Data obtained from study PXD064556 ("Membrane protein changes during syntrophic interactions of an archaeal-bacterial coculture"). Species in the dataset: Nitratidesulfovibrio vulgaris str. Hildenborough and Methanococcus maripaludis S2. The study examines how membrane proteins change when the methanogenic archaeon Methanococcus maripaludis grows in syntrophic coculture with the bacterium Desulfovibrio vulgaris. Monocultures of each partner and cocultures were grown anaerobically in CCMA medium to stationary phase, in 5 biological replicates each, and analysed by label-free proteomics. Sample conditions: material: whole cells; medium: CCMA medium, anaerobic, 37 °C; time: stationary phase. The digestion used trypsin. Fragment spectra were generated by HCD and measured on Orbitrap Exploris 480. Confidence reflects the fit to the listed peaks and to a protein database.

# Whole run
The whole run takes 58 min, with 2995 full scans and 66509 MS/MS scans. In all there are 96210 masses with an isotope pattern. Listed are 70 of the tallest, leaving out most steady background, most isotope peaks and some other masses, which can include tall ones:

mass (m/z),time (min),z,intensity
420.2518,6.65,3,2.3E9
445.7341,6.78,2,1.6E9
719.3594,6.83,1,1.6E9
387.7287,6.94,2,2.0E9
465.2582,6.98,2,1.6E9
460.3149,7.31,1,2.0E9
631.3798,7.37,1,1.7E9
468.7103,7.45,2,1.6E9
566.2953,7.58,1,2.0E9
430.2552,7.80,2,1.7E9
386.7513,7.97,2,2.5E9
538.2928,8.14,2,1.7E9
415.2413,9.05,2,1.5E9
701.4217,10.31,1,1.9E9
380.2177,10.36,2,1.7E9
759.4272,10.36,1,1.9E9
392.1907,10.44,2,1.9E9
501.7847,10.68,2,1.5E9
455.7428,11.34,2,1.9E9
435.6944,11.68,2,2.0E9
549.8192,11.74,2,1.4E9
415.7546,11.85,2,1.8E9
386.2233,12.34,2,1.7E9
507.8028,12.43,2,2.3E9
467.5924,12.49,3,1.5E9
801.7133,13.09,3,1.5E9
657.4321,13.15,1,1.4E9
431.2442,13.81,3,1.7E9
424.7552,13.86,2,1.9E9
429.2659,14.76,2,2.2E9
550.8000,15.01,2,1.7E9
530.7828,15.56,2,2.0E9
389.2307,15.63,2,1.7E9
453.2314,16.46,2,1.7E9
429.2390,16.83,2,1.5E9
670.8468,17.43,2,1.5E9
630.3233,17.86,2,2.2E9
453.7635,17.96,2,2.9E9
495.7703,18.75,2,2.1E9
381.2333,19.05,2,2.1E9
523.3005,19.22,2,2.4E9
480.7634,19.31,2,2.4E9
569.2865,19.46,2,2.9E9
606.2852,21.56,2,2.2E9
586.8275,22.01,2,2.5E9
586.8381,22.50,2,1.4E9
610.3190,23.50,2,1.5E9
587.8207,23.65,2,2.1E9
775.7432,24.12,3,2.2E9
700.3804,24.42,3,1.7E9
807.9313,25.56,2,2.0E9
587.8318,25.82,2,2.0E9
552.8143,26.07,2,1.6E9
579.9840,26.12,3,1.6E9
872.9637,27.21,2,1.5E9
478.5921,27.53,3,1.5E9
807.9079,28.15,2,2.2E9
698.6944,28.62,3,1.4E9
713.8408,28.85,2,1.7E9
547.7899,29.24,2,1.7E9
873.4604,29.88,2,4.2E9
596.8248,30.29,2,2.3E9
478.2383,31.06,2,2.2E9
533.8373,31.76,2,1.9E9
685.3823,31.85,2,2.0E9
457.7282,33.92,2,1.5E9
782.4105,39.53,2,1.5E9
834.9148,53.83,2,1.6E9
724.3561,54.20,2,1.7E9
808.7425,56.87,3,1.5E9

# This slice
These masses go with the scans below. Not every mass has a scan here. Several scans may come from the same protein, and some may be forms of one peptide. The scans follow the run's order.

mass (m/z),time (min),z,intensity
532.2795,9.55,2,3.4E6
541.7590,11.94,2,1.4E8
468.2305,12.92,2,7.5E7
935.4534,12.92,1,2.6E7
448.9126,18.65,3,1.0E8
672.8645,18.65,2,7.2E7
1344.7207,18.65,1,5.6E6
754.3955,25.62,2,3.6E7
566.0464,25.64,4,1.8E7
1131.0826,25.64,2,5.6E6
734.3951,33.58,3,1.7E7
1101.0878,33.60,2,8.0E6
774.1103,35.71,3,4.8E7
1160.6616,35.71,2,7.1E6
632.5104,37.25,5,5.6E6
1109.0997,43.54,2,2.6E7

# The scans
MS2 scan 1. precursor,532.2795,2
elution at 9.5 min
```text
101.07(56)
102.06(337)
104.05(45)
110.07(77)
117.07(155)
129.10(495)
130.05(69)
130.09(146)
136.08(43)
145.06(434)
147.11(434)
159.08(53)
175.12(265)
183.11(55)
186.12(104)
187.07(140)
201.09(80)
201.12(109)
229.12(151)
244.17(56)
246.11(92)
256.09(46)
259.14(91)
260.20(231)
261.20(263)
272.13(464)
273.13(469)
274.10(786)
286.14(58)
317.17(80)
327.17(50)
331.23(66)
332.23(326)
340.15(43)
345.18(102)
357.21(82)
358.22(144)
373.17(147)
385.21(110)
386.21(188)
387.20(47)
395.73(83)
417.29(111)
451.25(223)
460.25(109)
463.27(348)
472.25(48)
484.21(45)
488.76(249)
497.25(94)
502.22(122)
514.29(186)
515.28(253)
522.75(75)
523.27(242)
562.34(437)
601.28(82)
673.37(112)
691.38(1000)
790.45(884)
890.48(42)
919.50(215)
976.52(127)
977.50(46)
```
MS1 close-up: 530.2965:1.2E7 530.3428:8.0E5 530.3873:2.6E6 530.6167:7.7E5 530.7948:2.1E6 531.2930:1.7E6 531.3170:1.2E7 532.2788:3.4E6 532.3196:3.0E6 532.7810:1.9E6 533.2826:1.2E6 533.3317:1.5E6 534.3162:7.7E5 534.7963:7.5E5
Fragment assignments: [(102.06, "imm E"), (104.05, "imm M"), (117.07, "a(2)"), (129.10, "y(1)-H2O"), (130.09, "y(1)-NH3"), (145.06, "b(2)"), (147.11, "y(1)"), (159.08, "internal-GE-CO"), (186.12, "internal-GK"), (187.07, "internal-GE"), (201.12, "internal-EV-CO"), (229.12, "internal-EV"), (246.11, "a(3)"), (256.09, "b(3)-H2O"), (274.10, "b(3)"), (286.14, "internal-GEV"), (317.17, "internal-MGK"), (332.23, "y(3)"), (345.18, "a(4)"), (373.17, "b(4)"), (395.73, "y(7)^2+"), (451.25, "y(8)-H2O^2+"), (460.25, "y(8)^2+"), (463.27, "y(4)"), (484.21, "b(5)-H2O"), (488.76, "y(9)^2+"), (502.22, "b(5)"), (523.27, "precursor-H2O^2+"), (562.34, "y(5)"), (601.28, "b(6)"), (673.37, "y(6)-H2O"), (691.38, "y(6)"), (790.45, "y(7)"), (919.50, "y(8)"), (976.52, "y(9)")]
Candidate: SGEVEVMGKK
Conf.: very strong, 99%
Protein: Homocysteine biosynthesis enzyme sulfur-incorporation domain-containing protein (DVU_2938, Q727B7, Nitratidesulfovibrio vulgaris)

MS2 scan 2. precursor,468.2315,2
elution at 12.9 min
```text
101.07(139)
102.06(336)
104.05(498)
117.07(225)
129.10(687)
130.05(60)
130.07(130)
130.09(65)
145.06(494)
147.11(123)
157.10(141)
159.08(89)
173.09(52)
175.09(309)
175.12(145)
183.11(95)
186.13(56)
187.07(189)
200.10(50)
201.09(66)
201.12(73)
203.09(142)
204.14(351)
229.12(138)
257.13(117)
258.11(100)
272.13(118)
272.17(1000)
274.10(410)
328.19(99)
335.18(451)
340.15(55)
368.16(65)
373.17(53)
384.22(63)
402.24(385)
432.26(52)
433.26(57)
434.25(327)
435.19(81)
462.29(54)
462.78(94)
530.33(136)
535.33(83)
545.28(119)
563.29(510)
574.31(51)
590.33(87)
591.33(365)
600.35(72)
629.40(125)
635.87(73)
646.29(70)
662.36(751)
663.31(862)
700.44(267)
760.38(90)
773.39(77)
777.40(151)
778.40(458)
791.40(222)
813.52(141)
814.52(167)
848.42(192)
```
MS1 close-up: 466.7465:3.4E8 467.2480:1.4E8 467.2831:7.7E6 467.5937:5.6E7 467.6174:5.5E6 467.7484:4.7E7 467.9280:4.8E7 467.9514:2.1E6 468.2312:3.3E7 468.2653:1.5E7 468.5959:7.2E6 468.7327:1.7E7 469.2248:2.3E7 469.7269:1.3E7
Compared with scan 1, this peptide measures about 128.10 Da lighter. Recurring here: that scan's b(2), b(3), b(4) and y(1). Shifted by that mass: that scan's y(3) to 204.14 (y(2) here), y(4) to 335.18 (y(3) here), y(5) to 434.25 (y(4) here), y(6) to 563.29 (y(5) here), y(7) to 662.36 (y(6) here).
Fragment assignments: [(102.06, "imm E"), (104.05, "imm M"), (117.07, "a(2)"), (129.10, "y(1)-H2O"), (130.09, "y(1)-NH3"), (145.06, "b(2)"), (147.11, "y(1)"), (186.13, "y(2)-H2O"), (204.14, "y(2)"), (274.10, "b(3)"), (328.19, "internal-VEV"), (335.18, "y(3)"), (373.17, "b(4)"), (434.25, "y(4)"), (545.28, "y(5)-H2O"), (563.29, "y(5)"), (662.36, "y(6)"), (773.39, "y(7)-H2O"), (791.40, "y(7)"), (848.42, "y(8)")]
Candidate: SGEVEVMGK
Conf.: very strong, 99%
Protein: Homocysteine biosynthesis enzyme sulfur-incorporation domain-containing protein (DVU_2938, Q727B7, Nitratidesulfovibrio vulgaris)
Likely co-fragmented peptide: MAEGAQLAVKPSAK [z=3] - b(2) 203.09, y(4) 402.24, y(5) 530.33, y(6) 629.40, y(7) 700.44, y(8) 813.52

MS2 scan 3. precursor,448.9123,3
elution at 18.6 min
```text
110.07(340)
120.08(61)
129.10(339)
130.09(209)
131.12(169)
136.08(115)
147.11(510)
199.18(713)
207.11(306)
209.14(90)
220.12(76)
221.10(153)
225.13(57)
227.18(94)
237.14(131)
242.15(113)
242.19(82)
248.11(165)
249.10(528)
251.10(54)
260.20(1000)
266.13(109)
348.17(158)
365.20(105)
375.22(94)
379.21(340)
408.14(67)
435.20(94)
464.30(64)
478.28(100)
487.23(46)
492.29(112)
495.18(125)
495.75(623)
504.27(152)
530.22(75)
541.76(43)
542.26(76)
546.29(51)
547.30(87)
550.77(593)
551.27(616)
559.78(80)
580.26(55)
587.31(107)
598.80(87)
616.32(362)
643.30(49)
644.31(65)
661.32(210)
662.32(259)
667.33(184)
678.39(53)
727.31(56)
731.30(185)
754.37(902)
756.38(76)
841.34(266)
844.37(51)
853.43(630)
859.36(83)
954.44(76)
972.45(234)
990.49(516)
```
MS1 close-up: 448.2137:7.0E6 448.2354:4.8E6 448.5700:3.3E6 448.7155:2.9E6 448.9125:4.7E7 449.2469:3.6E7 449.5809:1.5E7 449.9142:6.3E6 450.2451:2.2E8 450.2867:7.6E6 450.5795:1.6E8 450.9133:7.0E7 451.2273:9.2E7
Fragment assignments: [(110.07, "imm H"), (129.10, "y(1)-H2O"), (130.09, "y(1)-NH3"), (136.08, "imm Y"), (147.11, "y(1)"), (199.18, "a(2)"), (209.14, "internal-HV-CO"), (227.18, "b(2)"), (237.14, "internal-HV"), (242.15, "internal-IQ"), (242.19, "y(2)-H2O"), (251.10, "internal-SY"), (260.20, "y(2)"), (266.13, "internal-QH"), (365.20, "internal-QHV"), (375.22, "y(3)"), (379.21, "internal-IQH"), (408.14, "internal-YED"), (464.30, "a(4)"), (478.28, "internal-IQHV"), (487.23, "internal-HVSY"), (492.29, "b(4)"), (495.18, "internal-SYED"), (495.75, "y(8)^2+"), (504.27, "y(4)"), (550.77, "y(9)-H2O^2+"), (551.27, "y(9)-NH3^2+"), (559.78, "y(9)^2+"), (616.32, "y(10)^2+"), (667.33, "y(5)"), (678.39, "b(6)"), (754.37, "y(6)"), (853.43, "y(7)"), (990.49, "y(8)")]
Candidate: IIQHVSYEDLK
Conf.: very strong, 99%
Protein: Homocysteine biosynthesis enzyme sulfur-incorporation domain-containing protein (DVU_2938, Q727B7, Nitratidesulfovibrio vulgaris)

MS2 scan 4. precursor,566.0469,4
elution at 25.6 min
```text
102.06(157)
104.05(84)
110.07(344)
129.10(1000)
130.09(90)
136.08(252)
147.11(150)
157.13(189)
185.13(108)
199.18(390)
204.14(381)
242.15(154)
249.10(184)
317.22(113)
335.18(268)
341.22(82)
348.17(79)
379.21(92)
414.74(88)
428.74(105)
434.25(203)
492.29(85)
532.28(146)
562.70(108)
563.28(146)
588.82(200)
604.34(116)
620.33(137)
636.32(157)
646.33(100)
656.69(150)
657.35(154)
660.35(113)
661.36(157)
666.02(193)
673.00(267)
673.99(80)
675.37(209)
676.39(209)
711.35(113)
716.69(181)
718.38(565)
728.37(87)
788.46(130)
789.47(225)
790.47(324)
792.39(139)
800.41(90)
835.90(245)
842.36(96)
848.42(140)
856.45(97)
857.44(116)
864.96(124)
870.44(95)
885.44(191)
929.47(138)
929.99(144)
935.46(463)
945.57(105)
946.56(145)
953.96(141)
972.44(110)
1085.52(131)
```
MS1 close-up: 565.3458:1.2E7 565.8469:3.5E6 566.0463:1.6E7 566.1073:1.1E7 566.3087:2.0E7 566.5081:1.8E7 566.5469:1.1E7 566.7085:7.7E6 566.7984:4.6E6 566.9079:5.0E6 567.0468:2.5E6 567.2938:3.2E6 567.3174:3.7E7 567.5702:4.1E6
Compared with scan 3, the neutral mass is about 916.44 Da heavier. Recurring here: that scan's b(4) and y(1). Moved by the same mass, divided by the ion's charge: that scan's y(8)^2+ to 953.96 (y(17)^2+ here).
Fragment assignments: [(102.06, "imm E"), (104.05, "imm M"), (110.07, "imm H"), (129.10, "y(1)-H2O"), (130.09, "y(1)-NH3"), (136.08, "imm Y"), (147.11, "y(1)"), (199.18, "a(2)"), (204.14, "y(2)"), (242.15, "internal-IQ"), (335.18, "y(3)"), (379.21, "internal-IQH"), (434.25, "y(4)"), (492.29, "b(4)"), (532.28, "y(10)^2+"), (563.28, "y(5)"), (588.82, "y(11)^2+"), (636.32, "y(17)^3+"), (646.33, "y(12)^2+"), (661.36, "b(6)-NH3"), (716.69, "y(19)^3+"), (792.39, "y(14)^2+"), (800.41, "b(14)^2+"), (835.90, "y(15)^2+"), (848.42, "y(8)"), (885.44, "y(16)^2+"), (935.46, "y(9)"), (953.96, "y(17)^2+"), (1085.52, "b(9)")]
Candidate: IIQHVSYEDLKSGEVEVMGK
Conf.: very strong, 99%
Protein: Homocysteine biosynthesis enzyme sulfur-incorporation domain-containing protein (DVU_2938, Q727B7, Nitratidesulfovibrio vulgaris)

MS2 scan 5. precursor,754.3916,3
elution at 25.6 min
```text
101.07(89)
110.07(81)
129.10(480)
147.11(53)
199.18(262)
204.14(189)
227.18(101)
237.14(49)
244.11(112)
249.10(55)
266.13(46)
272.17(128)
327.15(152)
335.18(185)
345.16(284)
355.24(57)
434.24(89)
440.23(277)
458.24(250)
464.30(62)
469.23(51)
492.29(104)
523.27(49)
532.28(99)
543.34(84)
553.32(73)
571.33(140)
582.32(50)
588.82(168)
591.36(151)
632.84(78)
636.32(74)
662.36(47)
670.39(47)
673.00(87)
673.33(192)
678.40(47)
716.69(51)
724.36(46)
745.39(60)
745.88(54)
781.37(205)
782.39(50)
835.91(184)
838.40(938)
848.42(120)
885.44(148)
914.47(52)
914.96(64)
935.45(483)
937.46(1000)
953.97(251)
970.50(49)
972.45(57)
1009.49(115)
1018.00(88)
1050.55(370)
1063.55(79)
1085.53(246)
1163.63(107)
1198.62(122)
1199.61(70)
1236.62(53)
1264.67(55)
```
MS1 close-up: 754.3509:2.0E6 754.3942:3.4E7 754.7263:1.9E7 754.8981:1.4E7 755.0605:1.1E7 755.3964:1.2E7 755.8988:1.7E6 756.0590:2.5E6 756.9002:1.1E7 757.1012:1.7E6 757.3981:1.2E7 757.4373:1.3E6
The same neutral mass as scan 4, in a different charge state and at about the same time. The peaks in common include scan 4's y(8), y(9), y(10)^2+, y(11)^2+, y(15)^2+, y(16)^2+, y(17)^2+ and y(17)^3+.
Fragment assignments: [(101.07, "imm Q"), (110.07, "imm H"), (129.10, "y(1)-H2O"), (147.11, "y(1)"), (199.18, "a(2)"), (204.14, "y(2)"), (227.18, "b(2)"), (335.18, "y(3)"), (355.24, "b(3)"), (434.24, "y(4)"), (464.30, "a(4)"), (492.29, "b(4)"), (523.27, "y(10)-H2O^2+"), (532.28, "y(10)^2+"), (588.82, "y(11)^2+"), (591.36, "b(5)"), (636.32, "y(17)^3+"), (662.36, "y(6)"), (678.40, "b(6)"), (835.91, "y(15)^2+"), (848.42, "y(8)"), (885.44, "y(16)^2+"), (914.47, "b(16)^2+"), (935.45, "y(9)"), (953.97, "y(17)^2+"), (970.50, "b(8)"), (1009.49, "y(18)-NH3^2+"), (1018.00, "y(18)^2+"), (1063.55, "y(10)"), (1085.53, "b(9)"), (1198.62, "b(10)")]
Candidate: IIQHVSYEDLKSGEVEVMGK
Conf.: very strong, 99%
Protein: Homocysteine biosynthesis enzyme sulfur-incorporation domain-containing protein (DVU_2938, Q727B7, Nitratidesulfovibrio vulgaris)
Likely co-fragmented peptide: GWTLIVGGNSGGHPR [z=2] - b(2) 244.11, y(2) 272.17, b(3) 345.16, b(4) 458.24, b(5) 571.33, b(6) 670.39, y(8) 781.37, y(9) 838.40, y(10) 937.46, y(11) 1050.55, y(12) 1163.63, b(13) 1236.62

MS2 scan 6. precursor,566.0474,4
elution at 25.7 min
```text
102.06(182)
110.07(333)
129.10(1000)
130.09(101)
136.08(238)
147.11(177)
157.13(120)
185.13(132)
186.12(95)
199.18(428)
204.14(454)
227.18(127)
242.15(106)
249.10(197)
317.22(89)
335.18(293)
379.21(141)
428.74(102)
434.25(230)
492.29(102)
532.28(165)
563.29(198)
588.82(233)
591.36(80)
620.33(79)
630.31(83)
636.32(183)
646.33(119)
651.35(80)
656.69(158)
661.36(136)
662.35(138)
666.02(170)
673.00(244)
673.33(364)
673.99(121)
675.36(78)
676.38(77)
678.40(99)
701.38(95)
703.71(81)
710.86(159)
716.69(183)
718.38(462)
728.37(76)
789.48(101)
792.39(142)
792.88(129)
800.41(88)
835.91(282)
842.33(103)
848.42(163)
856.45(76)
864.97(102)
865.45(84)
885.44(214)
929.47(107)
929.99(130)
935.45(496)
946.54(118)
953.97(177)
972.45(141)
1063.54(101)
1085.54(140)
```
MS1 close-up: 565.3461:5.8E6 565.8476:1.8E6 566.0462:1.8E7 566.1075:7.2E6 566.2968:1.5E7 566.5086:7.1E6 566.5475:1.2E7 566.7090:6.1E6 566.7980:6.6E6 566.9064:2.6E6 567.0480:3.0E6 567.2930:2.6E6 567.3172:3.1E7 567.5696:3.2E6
The same precursor as scan 4 and at about the same time. Shared peaks include scan 4's y(11)^2+, y(12)^2+, y(14)^2+, y(15)^2+, y(16)^2+, y(17)^2+, y(17)^3+ and y(19)^3+.
Fragment assignments: [(102.06, "imm E"), (110.07, "imm H"), (129.10, "y(1)-H2O"), (130.09, "y(1)-NH3"), (136.08, "imm Y"), (147.11, "y(1)"), (186.12, "y(2)-H2O"), (199.18, "a(2)"), (204.14, "y(2)"), (227.18, "b(2)"), (242.15, "internal-IQ"), (335.18, "y(3)"), (379.21, "internal-IQH"), (434.25, "y(4)"), (492.29, "b(4)"), (532.28, "y(10)^2+"), (563.29, "y(5)"), (588.82, "y(11)^2+"), (591.36, "b(5)"), (636.32, "y(17)^3+"), (646.33, "y(12)^2+"), (662.35, "y(6)"), (678.40, "b(6)"), (710.86, "y(13)^2+"), (716.69, "y(19)^3+"), (792.39, "y(14)^2+"), (800.41, "b(14)^2+"), (835.91, "y(15)^2+"), (848.42, "y(8)"), (885.44, "y(16)^2+"), (935.45, "y(9)"), (953.97, "y(17)^2+"), (1063.54, "y(10)"), (1085.54, "b(9)")]
Candidate: IIQHVSYEDLKSGEVEVMGK
Conf.: very strong, 99%
Protein: Homocysteine biosynthesis enzyme sulfur-incorporation domain-containing protein (DVU_2938, Q727B7, Nitratidesulfovibrio vulgaris)

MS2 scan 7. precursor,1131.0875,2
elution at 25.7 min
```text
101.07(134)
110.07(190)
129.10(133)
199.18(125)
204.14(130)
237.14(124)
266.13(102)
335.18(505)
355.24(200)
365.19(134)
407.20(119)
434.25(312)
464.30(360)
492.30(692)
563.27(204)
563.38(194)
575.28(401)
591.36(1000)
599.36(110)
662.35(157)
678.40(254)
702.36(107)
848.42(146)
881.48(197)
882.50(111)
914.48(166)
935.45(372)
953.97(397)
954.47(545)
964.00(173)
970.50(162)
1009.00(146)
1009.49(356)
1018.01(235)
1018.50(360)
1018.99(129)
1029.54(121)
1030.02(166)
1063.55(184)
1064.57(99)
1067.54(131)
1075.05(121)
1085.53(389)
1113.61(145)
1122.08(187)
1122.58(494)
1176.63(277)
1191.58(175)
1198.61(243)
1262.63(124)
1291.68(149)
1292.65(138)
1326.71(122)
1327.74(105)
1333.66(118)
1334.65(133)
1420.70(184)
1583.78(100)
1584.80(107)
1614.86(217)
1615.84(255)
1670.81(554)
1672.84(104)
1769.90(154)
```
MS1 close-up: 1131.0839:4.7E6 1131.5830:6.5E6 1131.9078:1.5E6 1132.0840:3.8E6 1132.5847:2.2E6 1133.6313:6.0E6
Same neutral mass as scan 6, in a different charge state and at about the same time. Shared peaks include scan 6's y(2), y(3), y(4), y(6), y(8), y(9), y(10) and y(17)^2+.
Fragment assignments: [(101.07, "imm Q"), (110.07, "imm H"), (129.10, "y(1)-H2O"), (199.18, "a(2)"), (204.14, "y(2)"), (237.14, "internal-HV"), (266.13, "internal-QH"), (335.18, "y(3)"), (355.24, "b(3)"), (365.19, "internal-QHV"), (434.25, "y(4)"), (464.30, "a(4)"), (492.30, "b(4)"), (591.36, "b(5)"), (662.35, "y(6)"), (678.40, "b(6)"), (848.42, "y(8)"), (914.48, "b(16)^2+"), (935.45, "y(9)"), (953.97, "y(17)^2+"), (954.47, "y(17)^2+ isotope"), (964.00, "b(17)^2+"), (970.50, "b(8)"), (1009.00, "y(18)-H2O^2+"), (1009.49, "y(18)-NH3^2+"), (1018.01, "y(18)^2+"), (1018.50, "y(18)^2+ isotope"), (1063.55, "y(10)"), (1085.53, "b(9)"), (1122.08, "precursor-H2O^2+"), (1122.58, "precursor-NH3^2+"), (1176.63, "y(11)"), (1198.61, "b(10)"), (1291.68, "y(12)"), (1326.71, "b(11)"), (1420.70, "y(13)"), (1583.78, "y(14)"), (1670.81, "y(15)"), (1769.90, "y(16)")]
Candidate: IIQHVSYEDLKSGEVEVMGK
Conf.: very strong, 99%
Protein: Homocysteine biosynthesis enzyme sulfur-incorporation domain-containing protein (DVU_2938, Q727B7, Nitratidesulfovibrio vulgaris)

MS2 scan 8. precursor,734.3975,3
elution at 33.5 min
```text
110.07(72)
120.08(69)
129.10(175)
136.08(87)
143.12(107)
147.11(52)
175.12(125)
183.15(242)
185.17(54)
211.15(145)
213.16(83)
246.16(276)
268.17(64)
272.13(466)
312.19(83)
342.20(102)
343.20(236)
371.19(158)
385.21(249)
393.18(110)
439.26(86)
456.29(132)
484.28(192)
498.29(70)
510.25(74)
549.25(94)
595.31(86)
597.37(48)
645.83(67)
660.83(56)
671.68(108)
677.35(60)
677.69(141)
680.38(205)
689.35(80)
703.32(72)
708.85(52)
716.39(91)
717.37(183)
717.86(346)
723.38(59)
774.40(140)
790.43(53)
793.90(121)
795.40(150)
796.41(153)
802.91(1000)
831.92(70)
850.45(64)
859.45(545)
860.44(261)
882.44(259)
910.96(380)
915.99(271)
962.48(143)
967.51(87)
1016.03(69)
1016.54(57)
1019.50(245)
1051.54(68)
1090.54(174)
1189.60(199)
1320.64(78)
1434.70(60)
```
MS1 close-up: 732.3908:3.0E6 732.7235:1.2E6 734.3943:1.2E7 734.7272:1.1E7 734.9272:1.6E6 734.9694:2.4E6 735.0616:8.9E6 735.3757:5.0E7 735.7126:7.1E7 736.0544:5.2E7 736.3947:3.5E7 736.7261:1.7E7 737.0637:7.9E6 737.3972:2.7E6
Fragment assignments: [(143.12, "a(2)"), (175.12, "y(1)"), (246.16, "y(2)"), (268.17, "b(3)"), (312.19, "internal-PLT"), (343.20, "internal-LTGA"), (549.25, "y(5)"), (595.31, "y(11)^2+"), (660.83, "y(12)^2+"), (677.35, "y(6)"), (677.69, "y(20)^3+"), (717.37, "y(13)^2+"), (790.43, "y(7)"), (796.41, "y(15)^2+"), (831.92, "y(16)^2+"), (860.44, "y(17)^2+"), (910.96, "y(18)^2+"), (962.48, "y(9)"), (967.51, "y(19)^2+"), (1016.03, "y(20)^2+"), (1090.54, "y(10)"), (1189.60, "y(11)"), (1320.64, "y(12)")]
Candidate: GLPLTGAGTLMVQGDLKGMDAR
Conf.: strong, 90%
Protein: Homocysteine biosynthesis enzyme sulfur-incorporation domain-containing protein (DVU_2938, Q727B7, Nitratidesulfovibrio vulgaris)

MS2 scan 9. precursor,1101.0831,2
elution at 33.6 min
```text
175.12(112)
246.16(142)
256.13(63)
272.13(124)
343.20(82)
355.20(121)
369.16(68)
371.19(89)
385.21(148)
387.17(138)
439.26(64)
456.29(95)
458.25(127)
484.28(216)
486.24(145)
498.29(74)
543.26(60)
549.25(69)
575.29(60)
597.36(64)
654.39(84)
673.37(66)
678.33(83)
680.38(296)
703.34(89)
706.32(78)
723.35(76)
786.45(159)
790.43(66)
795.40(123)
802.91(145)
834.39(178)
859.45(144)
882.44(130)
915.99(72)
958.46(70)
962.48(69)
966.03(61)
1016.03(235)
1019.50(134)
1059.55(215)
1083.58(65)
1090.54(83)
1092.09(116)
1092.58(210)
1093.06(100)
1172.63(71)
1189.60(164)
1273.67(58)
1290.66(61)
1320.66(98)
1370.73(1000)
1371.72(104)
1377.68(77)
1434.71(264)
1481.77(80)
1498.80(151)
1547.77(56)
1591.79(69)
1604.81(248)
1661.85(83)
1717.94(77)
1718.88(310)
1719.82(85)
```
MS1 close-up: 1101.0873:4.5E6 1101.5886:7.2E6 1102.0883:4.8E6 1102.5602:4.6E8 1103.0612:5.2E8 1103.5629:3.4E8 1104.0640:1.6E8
Same neutral mass as scan 8, at another charge and at about the same time. Shared peaks include that scan's y(1), y(2), y(5), y(7), y(9), y(10), y(11) and y(20)^2+.
Fragment assignments: [(175.12, "y(1)"), (246.16, "y(2)"), (549.25, "y(5)"), (790.43, "y(7)"), (962.48, "y(9)"), (1016.03, "y(20)^2+"), (1090.54, "y(10)"), (1189.60, "y(11)"), (1591.79, "y(15)")]
Candidate: GLPLTGAGTLMVQGDLKGMDAR
Conf.: very strong, 99%
Protein: Homocysteine biosynthesis enzyme sulfur-incorporation domain-containing protein (DVU_2938, Q727B7, Nitratidesulfovibrio vulgaris)

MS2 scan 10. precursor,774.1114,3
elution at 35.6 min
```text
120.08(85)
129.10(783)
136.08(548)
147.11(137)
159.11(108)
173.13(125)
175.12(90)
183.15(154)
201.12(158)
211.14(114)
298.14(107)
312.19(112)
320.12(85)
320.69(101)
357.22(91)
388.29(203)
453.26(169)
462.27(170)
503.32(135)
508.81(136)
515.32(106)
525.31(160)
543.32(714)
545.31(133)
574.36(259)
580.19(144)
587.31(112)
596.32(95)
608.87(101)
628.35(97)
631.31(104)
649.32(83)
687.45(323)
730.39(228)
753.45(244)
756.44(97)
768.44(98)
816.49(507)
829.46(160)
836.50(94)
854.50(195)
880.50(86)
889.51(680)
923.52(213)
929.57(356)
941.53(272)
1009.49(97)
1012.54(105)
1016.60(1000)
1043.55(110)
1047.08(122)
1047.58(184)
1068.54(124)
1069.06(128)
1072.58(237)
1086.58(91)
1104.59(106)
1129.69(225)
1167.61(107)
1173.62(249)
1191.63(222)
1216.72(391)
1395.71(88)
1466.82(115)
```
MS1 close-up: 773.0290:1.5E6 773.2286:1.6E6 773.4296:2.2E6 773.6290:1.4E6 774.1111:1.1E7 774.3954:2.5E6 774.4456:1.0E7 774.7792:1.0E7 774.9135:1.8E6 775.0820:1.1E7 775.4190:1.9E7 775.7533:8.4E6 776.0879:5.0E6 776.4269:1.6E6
Fragment assignments: [(129.10, "y(1)-H2O"), (136.08, "imm Y"), (147.11, "y(1)"), (173.13, "internal-SI-CO"), (201.12, "internal-SI"), (211.14, "b(2)-NH3"), (312.19, "internal-PLT"), (320.69, "b(6)^2+"), (357.22, "b(3)"), (388.29, "y(3)"), (462.27, "b(9)-H2O^2+"), (503.32, "y(4)"), (508.81, "y(9)^2+"), (515.32, "a(5)"), (525.31, "b(5)-H2O"), (543.32, "b(5)"), (574.36, "y(5)"), (587.31, "b(11)-H2O^2+"), (596.32, "b(11)^2+"), (608.87, "y(11)^2+"), (649.32, "internal-PLTSYS"), (687.45, "y(6)"), (753.45, "b(7)"), (768.44, "precursor-NH3^3+"), (816.49, "y(7)"), (836.50, "b(8)-H2O"), (854.50, "b(8)"), (880.50, "y(16)-H2O^2+"), (889.51, "y(16)^2+"), (923.52, "b(9)-H2O"), (929.57, "y(8)"), (941.53, "b(9)"), (1016.60, "y(9)"), (1047.08, "y(19)^2+"), (1047.58, "y(19)^2+ isotope"), (1104.59, "b(10)"), (1129.69, "y(10)"), (1173.62, "b(11)-H2O"), (1191.63, "b(11)"), (1216.72, "y(11)"), (1466.82, "y(13)")]
Candidate: KVESVPLTSYSISLEIADKLK
Conf.: very strong, 99%
Protein: Homocysteine biosynthesis enzyme sulfur-incorporation domain-containing protein (DVU_2938, Q727B7, Nitratidesulfovibrio vulgaris)
Likely co-fragmented peptide: SVLADDRPDVVIDVVNAGALER [z=3] - y(1) 175.12, y(5) 545.31, y(7) 730.39, y(8) 829.46, y(10) 1043.55, b(10) 1068.54, b(11) 1167.61

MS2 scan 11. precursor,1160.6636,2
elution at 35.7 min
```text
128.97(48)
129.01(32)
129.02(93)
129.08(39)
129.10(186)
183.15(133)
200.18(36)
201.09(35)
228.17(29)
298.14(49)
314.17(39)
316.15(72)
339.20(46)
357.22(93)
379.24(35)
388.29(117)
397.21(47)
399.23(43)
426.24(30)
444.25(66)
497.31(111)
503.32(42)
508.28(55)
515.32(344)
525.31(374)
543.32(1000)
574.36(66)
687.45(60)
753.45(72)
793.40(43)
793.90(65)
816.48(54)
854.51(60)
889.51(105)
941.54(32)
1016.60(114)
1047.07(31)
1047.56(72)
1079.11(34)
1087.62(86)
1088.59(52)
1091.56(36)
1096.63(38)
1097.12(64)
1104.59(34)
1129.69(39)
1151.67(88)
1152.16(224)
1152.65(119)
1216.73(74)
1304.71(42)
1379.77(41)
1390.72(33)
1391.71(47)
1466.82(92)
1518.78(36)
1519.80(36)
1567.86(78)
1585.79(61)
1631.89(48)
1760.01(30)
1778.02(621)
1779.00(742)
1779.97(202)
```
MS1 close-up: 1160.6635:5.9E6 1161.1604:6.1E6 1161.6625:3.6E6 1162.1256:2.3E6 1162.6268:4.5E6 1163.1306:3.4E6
The same neutral mass as scan 10, at another charge and at about the same time. Shared peaks include that scan's y(6), y(7), y(9), y(10), y(11), y(13), y(16)^2+ and y(19)^2+.
Fragment assignments: [(129.10, "y(1)-H2O"), (200.18, "a(2)"), (228.17, "b(2)"), (298.14, "internal-VES-H2O"), (314.17, "internal-EIA"), (316.15, "internal-VES"), (339.20, "b(3)-H2O"), (357.22, "b(3)"), (388.29, "y(3)"), (399.23, "internal-PLTS"), (426.24, "b(4)-H2O"), (444.25, "b(4)"), (503.32, "y(4)"), (515.32, "a(5)"), (525.31, "b(5)-H2O"), (543.32, "b(5)"), (574.36, "y(5)"), (687.45, "y(6)"), (753.45, "b(7)"), (816.48, "y(7)"), (854.51, "b(8)"), (889.51, "y(16)^2+"), (941.54, "b(9)"), (1016.60, "y(9)"), (1047.07, "y(19)^2+"), (1047.56, "y(19)^2+ isotope"), (1079.11, "b(20)-NH3^2+"), (1087.62, "b(20)^2+"), (1096.63, "y(20)^2+"), (1097.12, "y(20)^2+ isotope"), (1104.59, "b(10)"), (1129.69, "y(10)"), (1151.67, "precursor-H2O^2+"), (1152.16, "precursor-NH3^2+"), (1216.73, "y(11)"), (1304.71, "b(12)"), (1379.77, "y(12)"), (1391.71, "b(13)"), (1466.82, "y(13)"), (1567.86, "y(14)"), (1760.01, "y(16)-H2O"), (1778.02, "y(16)")]
Candidate: KVESVPLTSYSISLEIADKLK
Conf.: very strong, 99%
Protein: Homocysteine biosynthesis enzyme sulfur-incorporation domain-containing protein (DVU_2938, Q727B7, Nitratidesulfovibrio vulgaris)

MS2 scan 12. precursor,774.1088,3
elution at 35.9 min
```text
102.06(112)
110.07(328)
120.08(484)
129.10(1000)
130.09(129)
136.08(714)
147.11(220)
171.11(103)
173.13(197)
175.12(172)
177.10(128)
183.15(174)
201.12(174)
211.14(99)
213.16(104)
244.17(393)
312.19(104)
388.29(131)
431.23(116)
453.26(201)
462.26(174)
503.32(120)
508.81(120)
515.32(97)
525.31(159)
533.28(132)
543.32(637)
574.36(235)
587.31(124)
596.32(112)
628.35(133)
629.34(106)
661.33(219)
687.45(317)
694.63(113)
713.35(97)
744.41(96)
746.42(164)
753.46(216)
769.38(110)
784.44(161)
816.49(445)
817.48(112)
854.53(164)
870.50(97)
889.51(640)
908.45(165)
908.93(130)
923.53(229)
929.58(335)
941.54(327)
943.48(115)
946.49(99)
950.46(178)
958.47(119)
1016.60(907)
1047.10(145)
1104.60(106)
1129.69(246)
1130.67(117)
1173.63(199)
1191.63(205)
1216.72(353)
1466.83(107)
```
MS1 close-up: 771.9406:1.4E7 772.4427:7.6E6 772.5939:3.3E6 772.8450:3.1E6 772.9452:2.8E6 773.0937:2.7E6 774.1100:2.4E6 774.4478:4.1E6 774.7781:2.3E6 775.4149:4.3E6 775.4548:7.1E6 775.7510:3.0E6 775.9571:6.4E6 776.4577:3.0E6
The same precursor as scan 10 and at about the same time. Shared peaks include that scan's y(8), y(9), y(9)^2+, y(10), y(11), y(13), y(16)^2+ and y(19)^2+.
Fragment assignments: [(102.06, "imm E"), (129.10, "y(1)-H2O"), (130.09, "y(1)-NH3"), (136.08, "imm Y"), (147.11, "y(1)"), (173.13, "internal-SI-CO"), (201.12, "internal-SI"), (211.14, "b(2)-NH3"), (312.19, "internal-PLT"), (388.29, "y(3)"), (462.26, "b(9)-H2O^2+"), (503.32, "y(4)"), (508.81, "y(9)^2+"), (515.32, "a(5)"), (525.31, "b(5)-H2O"), (543.32, "b(5)"), (574.36, "y(5)"), (587.31, "b(11)-H2O^2+"), (596.32, "b(11)^2+"), (687.45, "y(6)"), (744.41, "b(14)-NH3^2+"), (753.46, "b(7)"), (784.44, "y(14)^2+"), (816.49, "y(7)"), (889.51, "y(16)^2+"), (923.53, "b(9)-H2O"), (929.58, "y(8)"), (941.54, "b(9)"), (1016.60, "y(9)"), (1047.10, "y(19)^2+"), (1104.60, "b(10)"), (1129.69, "y(10)"), (1173.63, "b(11)-H2O"), (1191.63, "b(11)"), (1216.72, "y(11)"), (1466.83, "y(13)")]
Candidate: KVESVPLTSYSISLEIADKLK
Conf.: very strong, 99%
Protein: Homocysteine biosynthesis enzyme sulfur-incorporation domain-containing protein (DVU_2938, Q727B7, Nitratidesulfovibrio vulgaris)

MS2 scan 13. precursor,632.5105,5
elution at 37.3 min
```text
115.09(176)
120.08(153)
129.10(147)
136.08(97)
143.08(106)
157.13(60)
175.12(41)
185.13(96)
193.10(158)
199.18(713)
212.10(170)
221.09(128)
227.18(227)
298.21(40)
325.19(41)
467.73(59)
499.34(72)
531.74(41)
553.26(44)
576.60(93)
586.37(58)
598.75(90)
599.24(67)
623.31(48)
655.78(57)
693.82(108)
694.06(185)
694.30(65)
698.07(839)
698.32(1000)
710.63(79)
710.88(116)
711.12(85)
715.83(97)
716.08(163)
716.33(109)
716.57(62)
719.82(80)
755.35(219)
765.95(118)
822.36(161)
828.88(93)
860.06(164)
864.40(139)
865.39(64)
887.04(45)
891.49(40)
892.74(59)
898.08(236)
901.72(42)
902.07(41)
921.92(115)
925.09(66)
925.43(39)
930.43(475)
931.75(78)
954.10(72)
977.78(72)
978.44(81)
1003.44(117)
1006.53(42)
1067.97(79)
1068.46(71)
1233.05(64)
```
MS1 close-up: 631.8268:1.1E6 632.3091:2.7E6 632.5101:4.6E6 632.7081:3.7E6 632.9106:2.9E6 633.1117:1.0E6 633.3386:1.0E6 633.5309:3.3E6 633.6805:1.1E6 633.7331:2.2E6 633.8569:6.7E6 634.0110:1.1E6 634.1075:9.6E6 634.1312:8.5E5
Fragment assignments: nothing assigned
Candidate: no reliable match

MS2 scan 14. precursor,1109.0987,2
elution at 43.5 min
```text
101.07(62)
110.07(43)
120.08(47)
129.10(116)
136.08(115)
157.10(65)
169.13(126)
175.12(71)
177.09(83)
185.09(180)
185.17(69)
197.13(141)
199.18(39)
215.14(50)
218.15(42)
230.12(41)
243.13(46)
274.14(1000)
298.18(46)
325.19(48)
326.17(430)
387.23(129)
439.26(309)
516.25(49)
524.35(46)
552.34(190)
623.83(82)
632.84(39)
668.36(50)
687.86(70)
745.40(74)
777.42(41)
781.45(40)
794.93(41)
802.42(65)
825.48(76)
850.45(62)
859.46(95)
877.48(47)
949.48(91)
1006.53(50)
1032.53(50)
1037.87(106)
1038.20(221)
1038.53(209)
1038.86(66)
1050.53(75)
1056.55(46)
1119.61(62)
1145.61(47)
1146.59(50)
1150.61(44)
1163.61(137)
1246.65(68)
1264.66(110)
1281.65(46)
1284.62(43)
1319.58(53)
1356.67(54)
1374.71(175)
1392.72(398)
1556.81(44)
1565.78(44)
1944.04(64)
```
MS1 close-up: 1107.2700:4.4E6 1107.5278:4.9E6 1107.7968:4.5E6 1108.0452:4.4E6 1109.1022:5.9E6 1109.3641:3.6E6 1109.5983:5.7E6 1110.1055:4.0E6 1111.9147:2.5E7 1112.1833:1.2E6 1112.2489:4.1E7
Fragment assignments: [(101.07, "imm Q"), (120.08, "imm F"), (157.10, "internal-PS-CO"), (169.13, "internal-PV-CO"), (177.09, "y(2)"), (185.09, "internal-PS"), (197.13, "internal-PV"), (215.14, "internal-TL"), (230.12, "internal-TQ"), (243.13, "internal-IE"), (274.14, "y(3)"), (298.18, "internal-LPS"), (325.19, "internal-QPV"), (326.17, "internal-PVE"), (387.23, "y(4)"), (439.26, "internal-PVEL"), (516.25, "b(4)"), (552.34, "internal-PVELL"), (623.83, "b(11)-H2O^2+"), (632.84, "b(11)^2+"), (687.86, "b(12)-H2O^2+"), (745.40, "b(13)^2+"), (794.93, "b(14)^2+"), (802.42, "b(7)"), (825.48, "y(8)"), (850.45, "b(15)-H2O^2+"), (859.46, "b(15)^2+"), (949.48, "b(8)"), (1032.53, "b(9)-H2O"), (1050.53, "b(9)"), (1145.61, "b(10)-H2O"), (1146.59, "b(10)-NH3"), (1163.61, "b(10)"), (1246.65, "b(11)-H2O"), (1264.66, "b(11)"), (1374.71, "b(12)-H2O"), (1392.72, "b(12)"), (1556.81, "y(15)-NH3"), (1944.04, "b(17)")]
Candidate: SWIEKGTFTLTQPVELLPSA
Conf.: very strong, 99%
Protein: Homocysteine biosynthesis enzyme sulfur-incorporation domain-containing protein (DVU_2938, Q727B7, Nitratidesulfovibrio vulgaris)

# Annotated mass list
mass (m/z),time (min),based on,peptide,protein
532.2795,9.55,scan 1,SGEVEVMGKK,Homocysteine biosynthesis enzyme sulfur-incorporation domain-containing protein (Q727B7)
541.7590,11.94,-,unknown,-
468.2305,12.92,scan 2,SGEVEVMGK,Homocysteine biosynthesis enzyme sulfur-incorporation domain-containing protein (Q727B7)
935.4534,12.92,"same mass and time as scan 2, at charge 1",SGEVEVMGK,Homocysteine biosynthesis enzyme sulfur-incorporation domain-containing protein (Q727B7)
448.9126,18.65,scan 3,IIQHVSYEDLK,Homocysteine biosynthesis enzyme sulfur-incorporation domain-containing protein (Q727B7)
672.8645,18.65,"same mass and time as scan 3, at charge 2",IIQHVSYEDLK,Homocysteine biosynthesis enzyme sulfur-incorporation domain-containing protein (Q727B7)
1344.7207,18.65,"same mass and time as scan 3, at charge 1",IIQHVSYEDLK,Homocysteine biosynthesis enzyme sulfur-incorporation domain-containing protein (Q727B7)
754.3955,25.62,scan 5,IIQHVSYEDLKSGEVEVMGK,Homocysteine biosynthesis enzyme sulfur-incorporation domain-containing protein (Q727B7)
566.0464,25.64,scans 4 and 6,IIQHVSYEDLKSGEVEVMGK,Homocysteine biosynthesis enzyme sulfur-incorporation domain-containing protein (Q727B7)
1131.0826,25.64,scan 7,IIQHVSYEDLKSGEVEVMGK,Homocysteine biosynthesis enzyme sulfur-incorporation domain-containing protein (Q727B7)
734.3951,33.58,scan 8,GLPLTGAGTLMVQGDLKGMDAR,Homocysteine biosynthesis enzyme sulfur-incorporation domain-containing protein (Q727B7)
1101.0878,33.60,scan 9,GLPLTGAGTLMVQGDLKGMDAR,Homocysteine biosynthesis enzyme sulfur-incorporation domain-containing protein (Q727B7)
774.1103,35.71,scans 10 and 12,KVESVPLTSYSISLEIADKLK,Homocysteine biosynthesis enzyme sulfur-incorporation domain-containing protein (Q727B7)
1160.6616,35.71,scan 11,KVESVPLTSYSISLEIADKLK,Homocysteine biosynthesis enzyme sulfur-incorporation domain-containing protein (Q727B7)
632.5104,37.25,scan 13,unknown,-
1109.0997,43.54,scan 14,SWIEKGTFTLTQPVELLPSA,Homocysteine biosynthesis enzyme sulfur-incorporation domain-containing protein (Q727B7)

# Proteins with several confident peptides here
- Scans 1, 2, 3, 4, 5, 6, 7, 8, 9, 10, 11, 12 and 14: 7 peptides of Homocysteine biosynthesis enzyme sulfur-incorporation domain-containing protein (DVU_2938, Q727B7, Nitratidesulfovibrio vulgaris). These scans cover residues 251-272 and 330-390 of its 390 residues.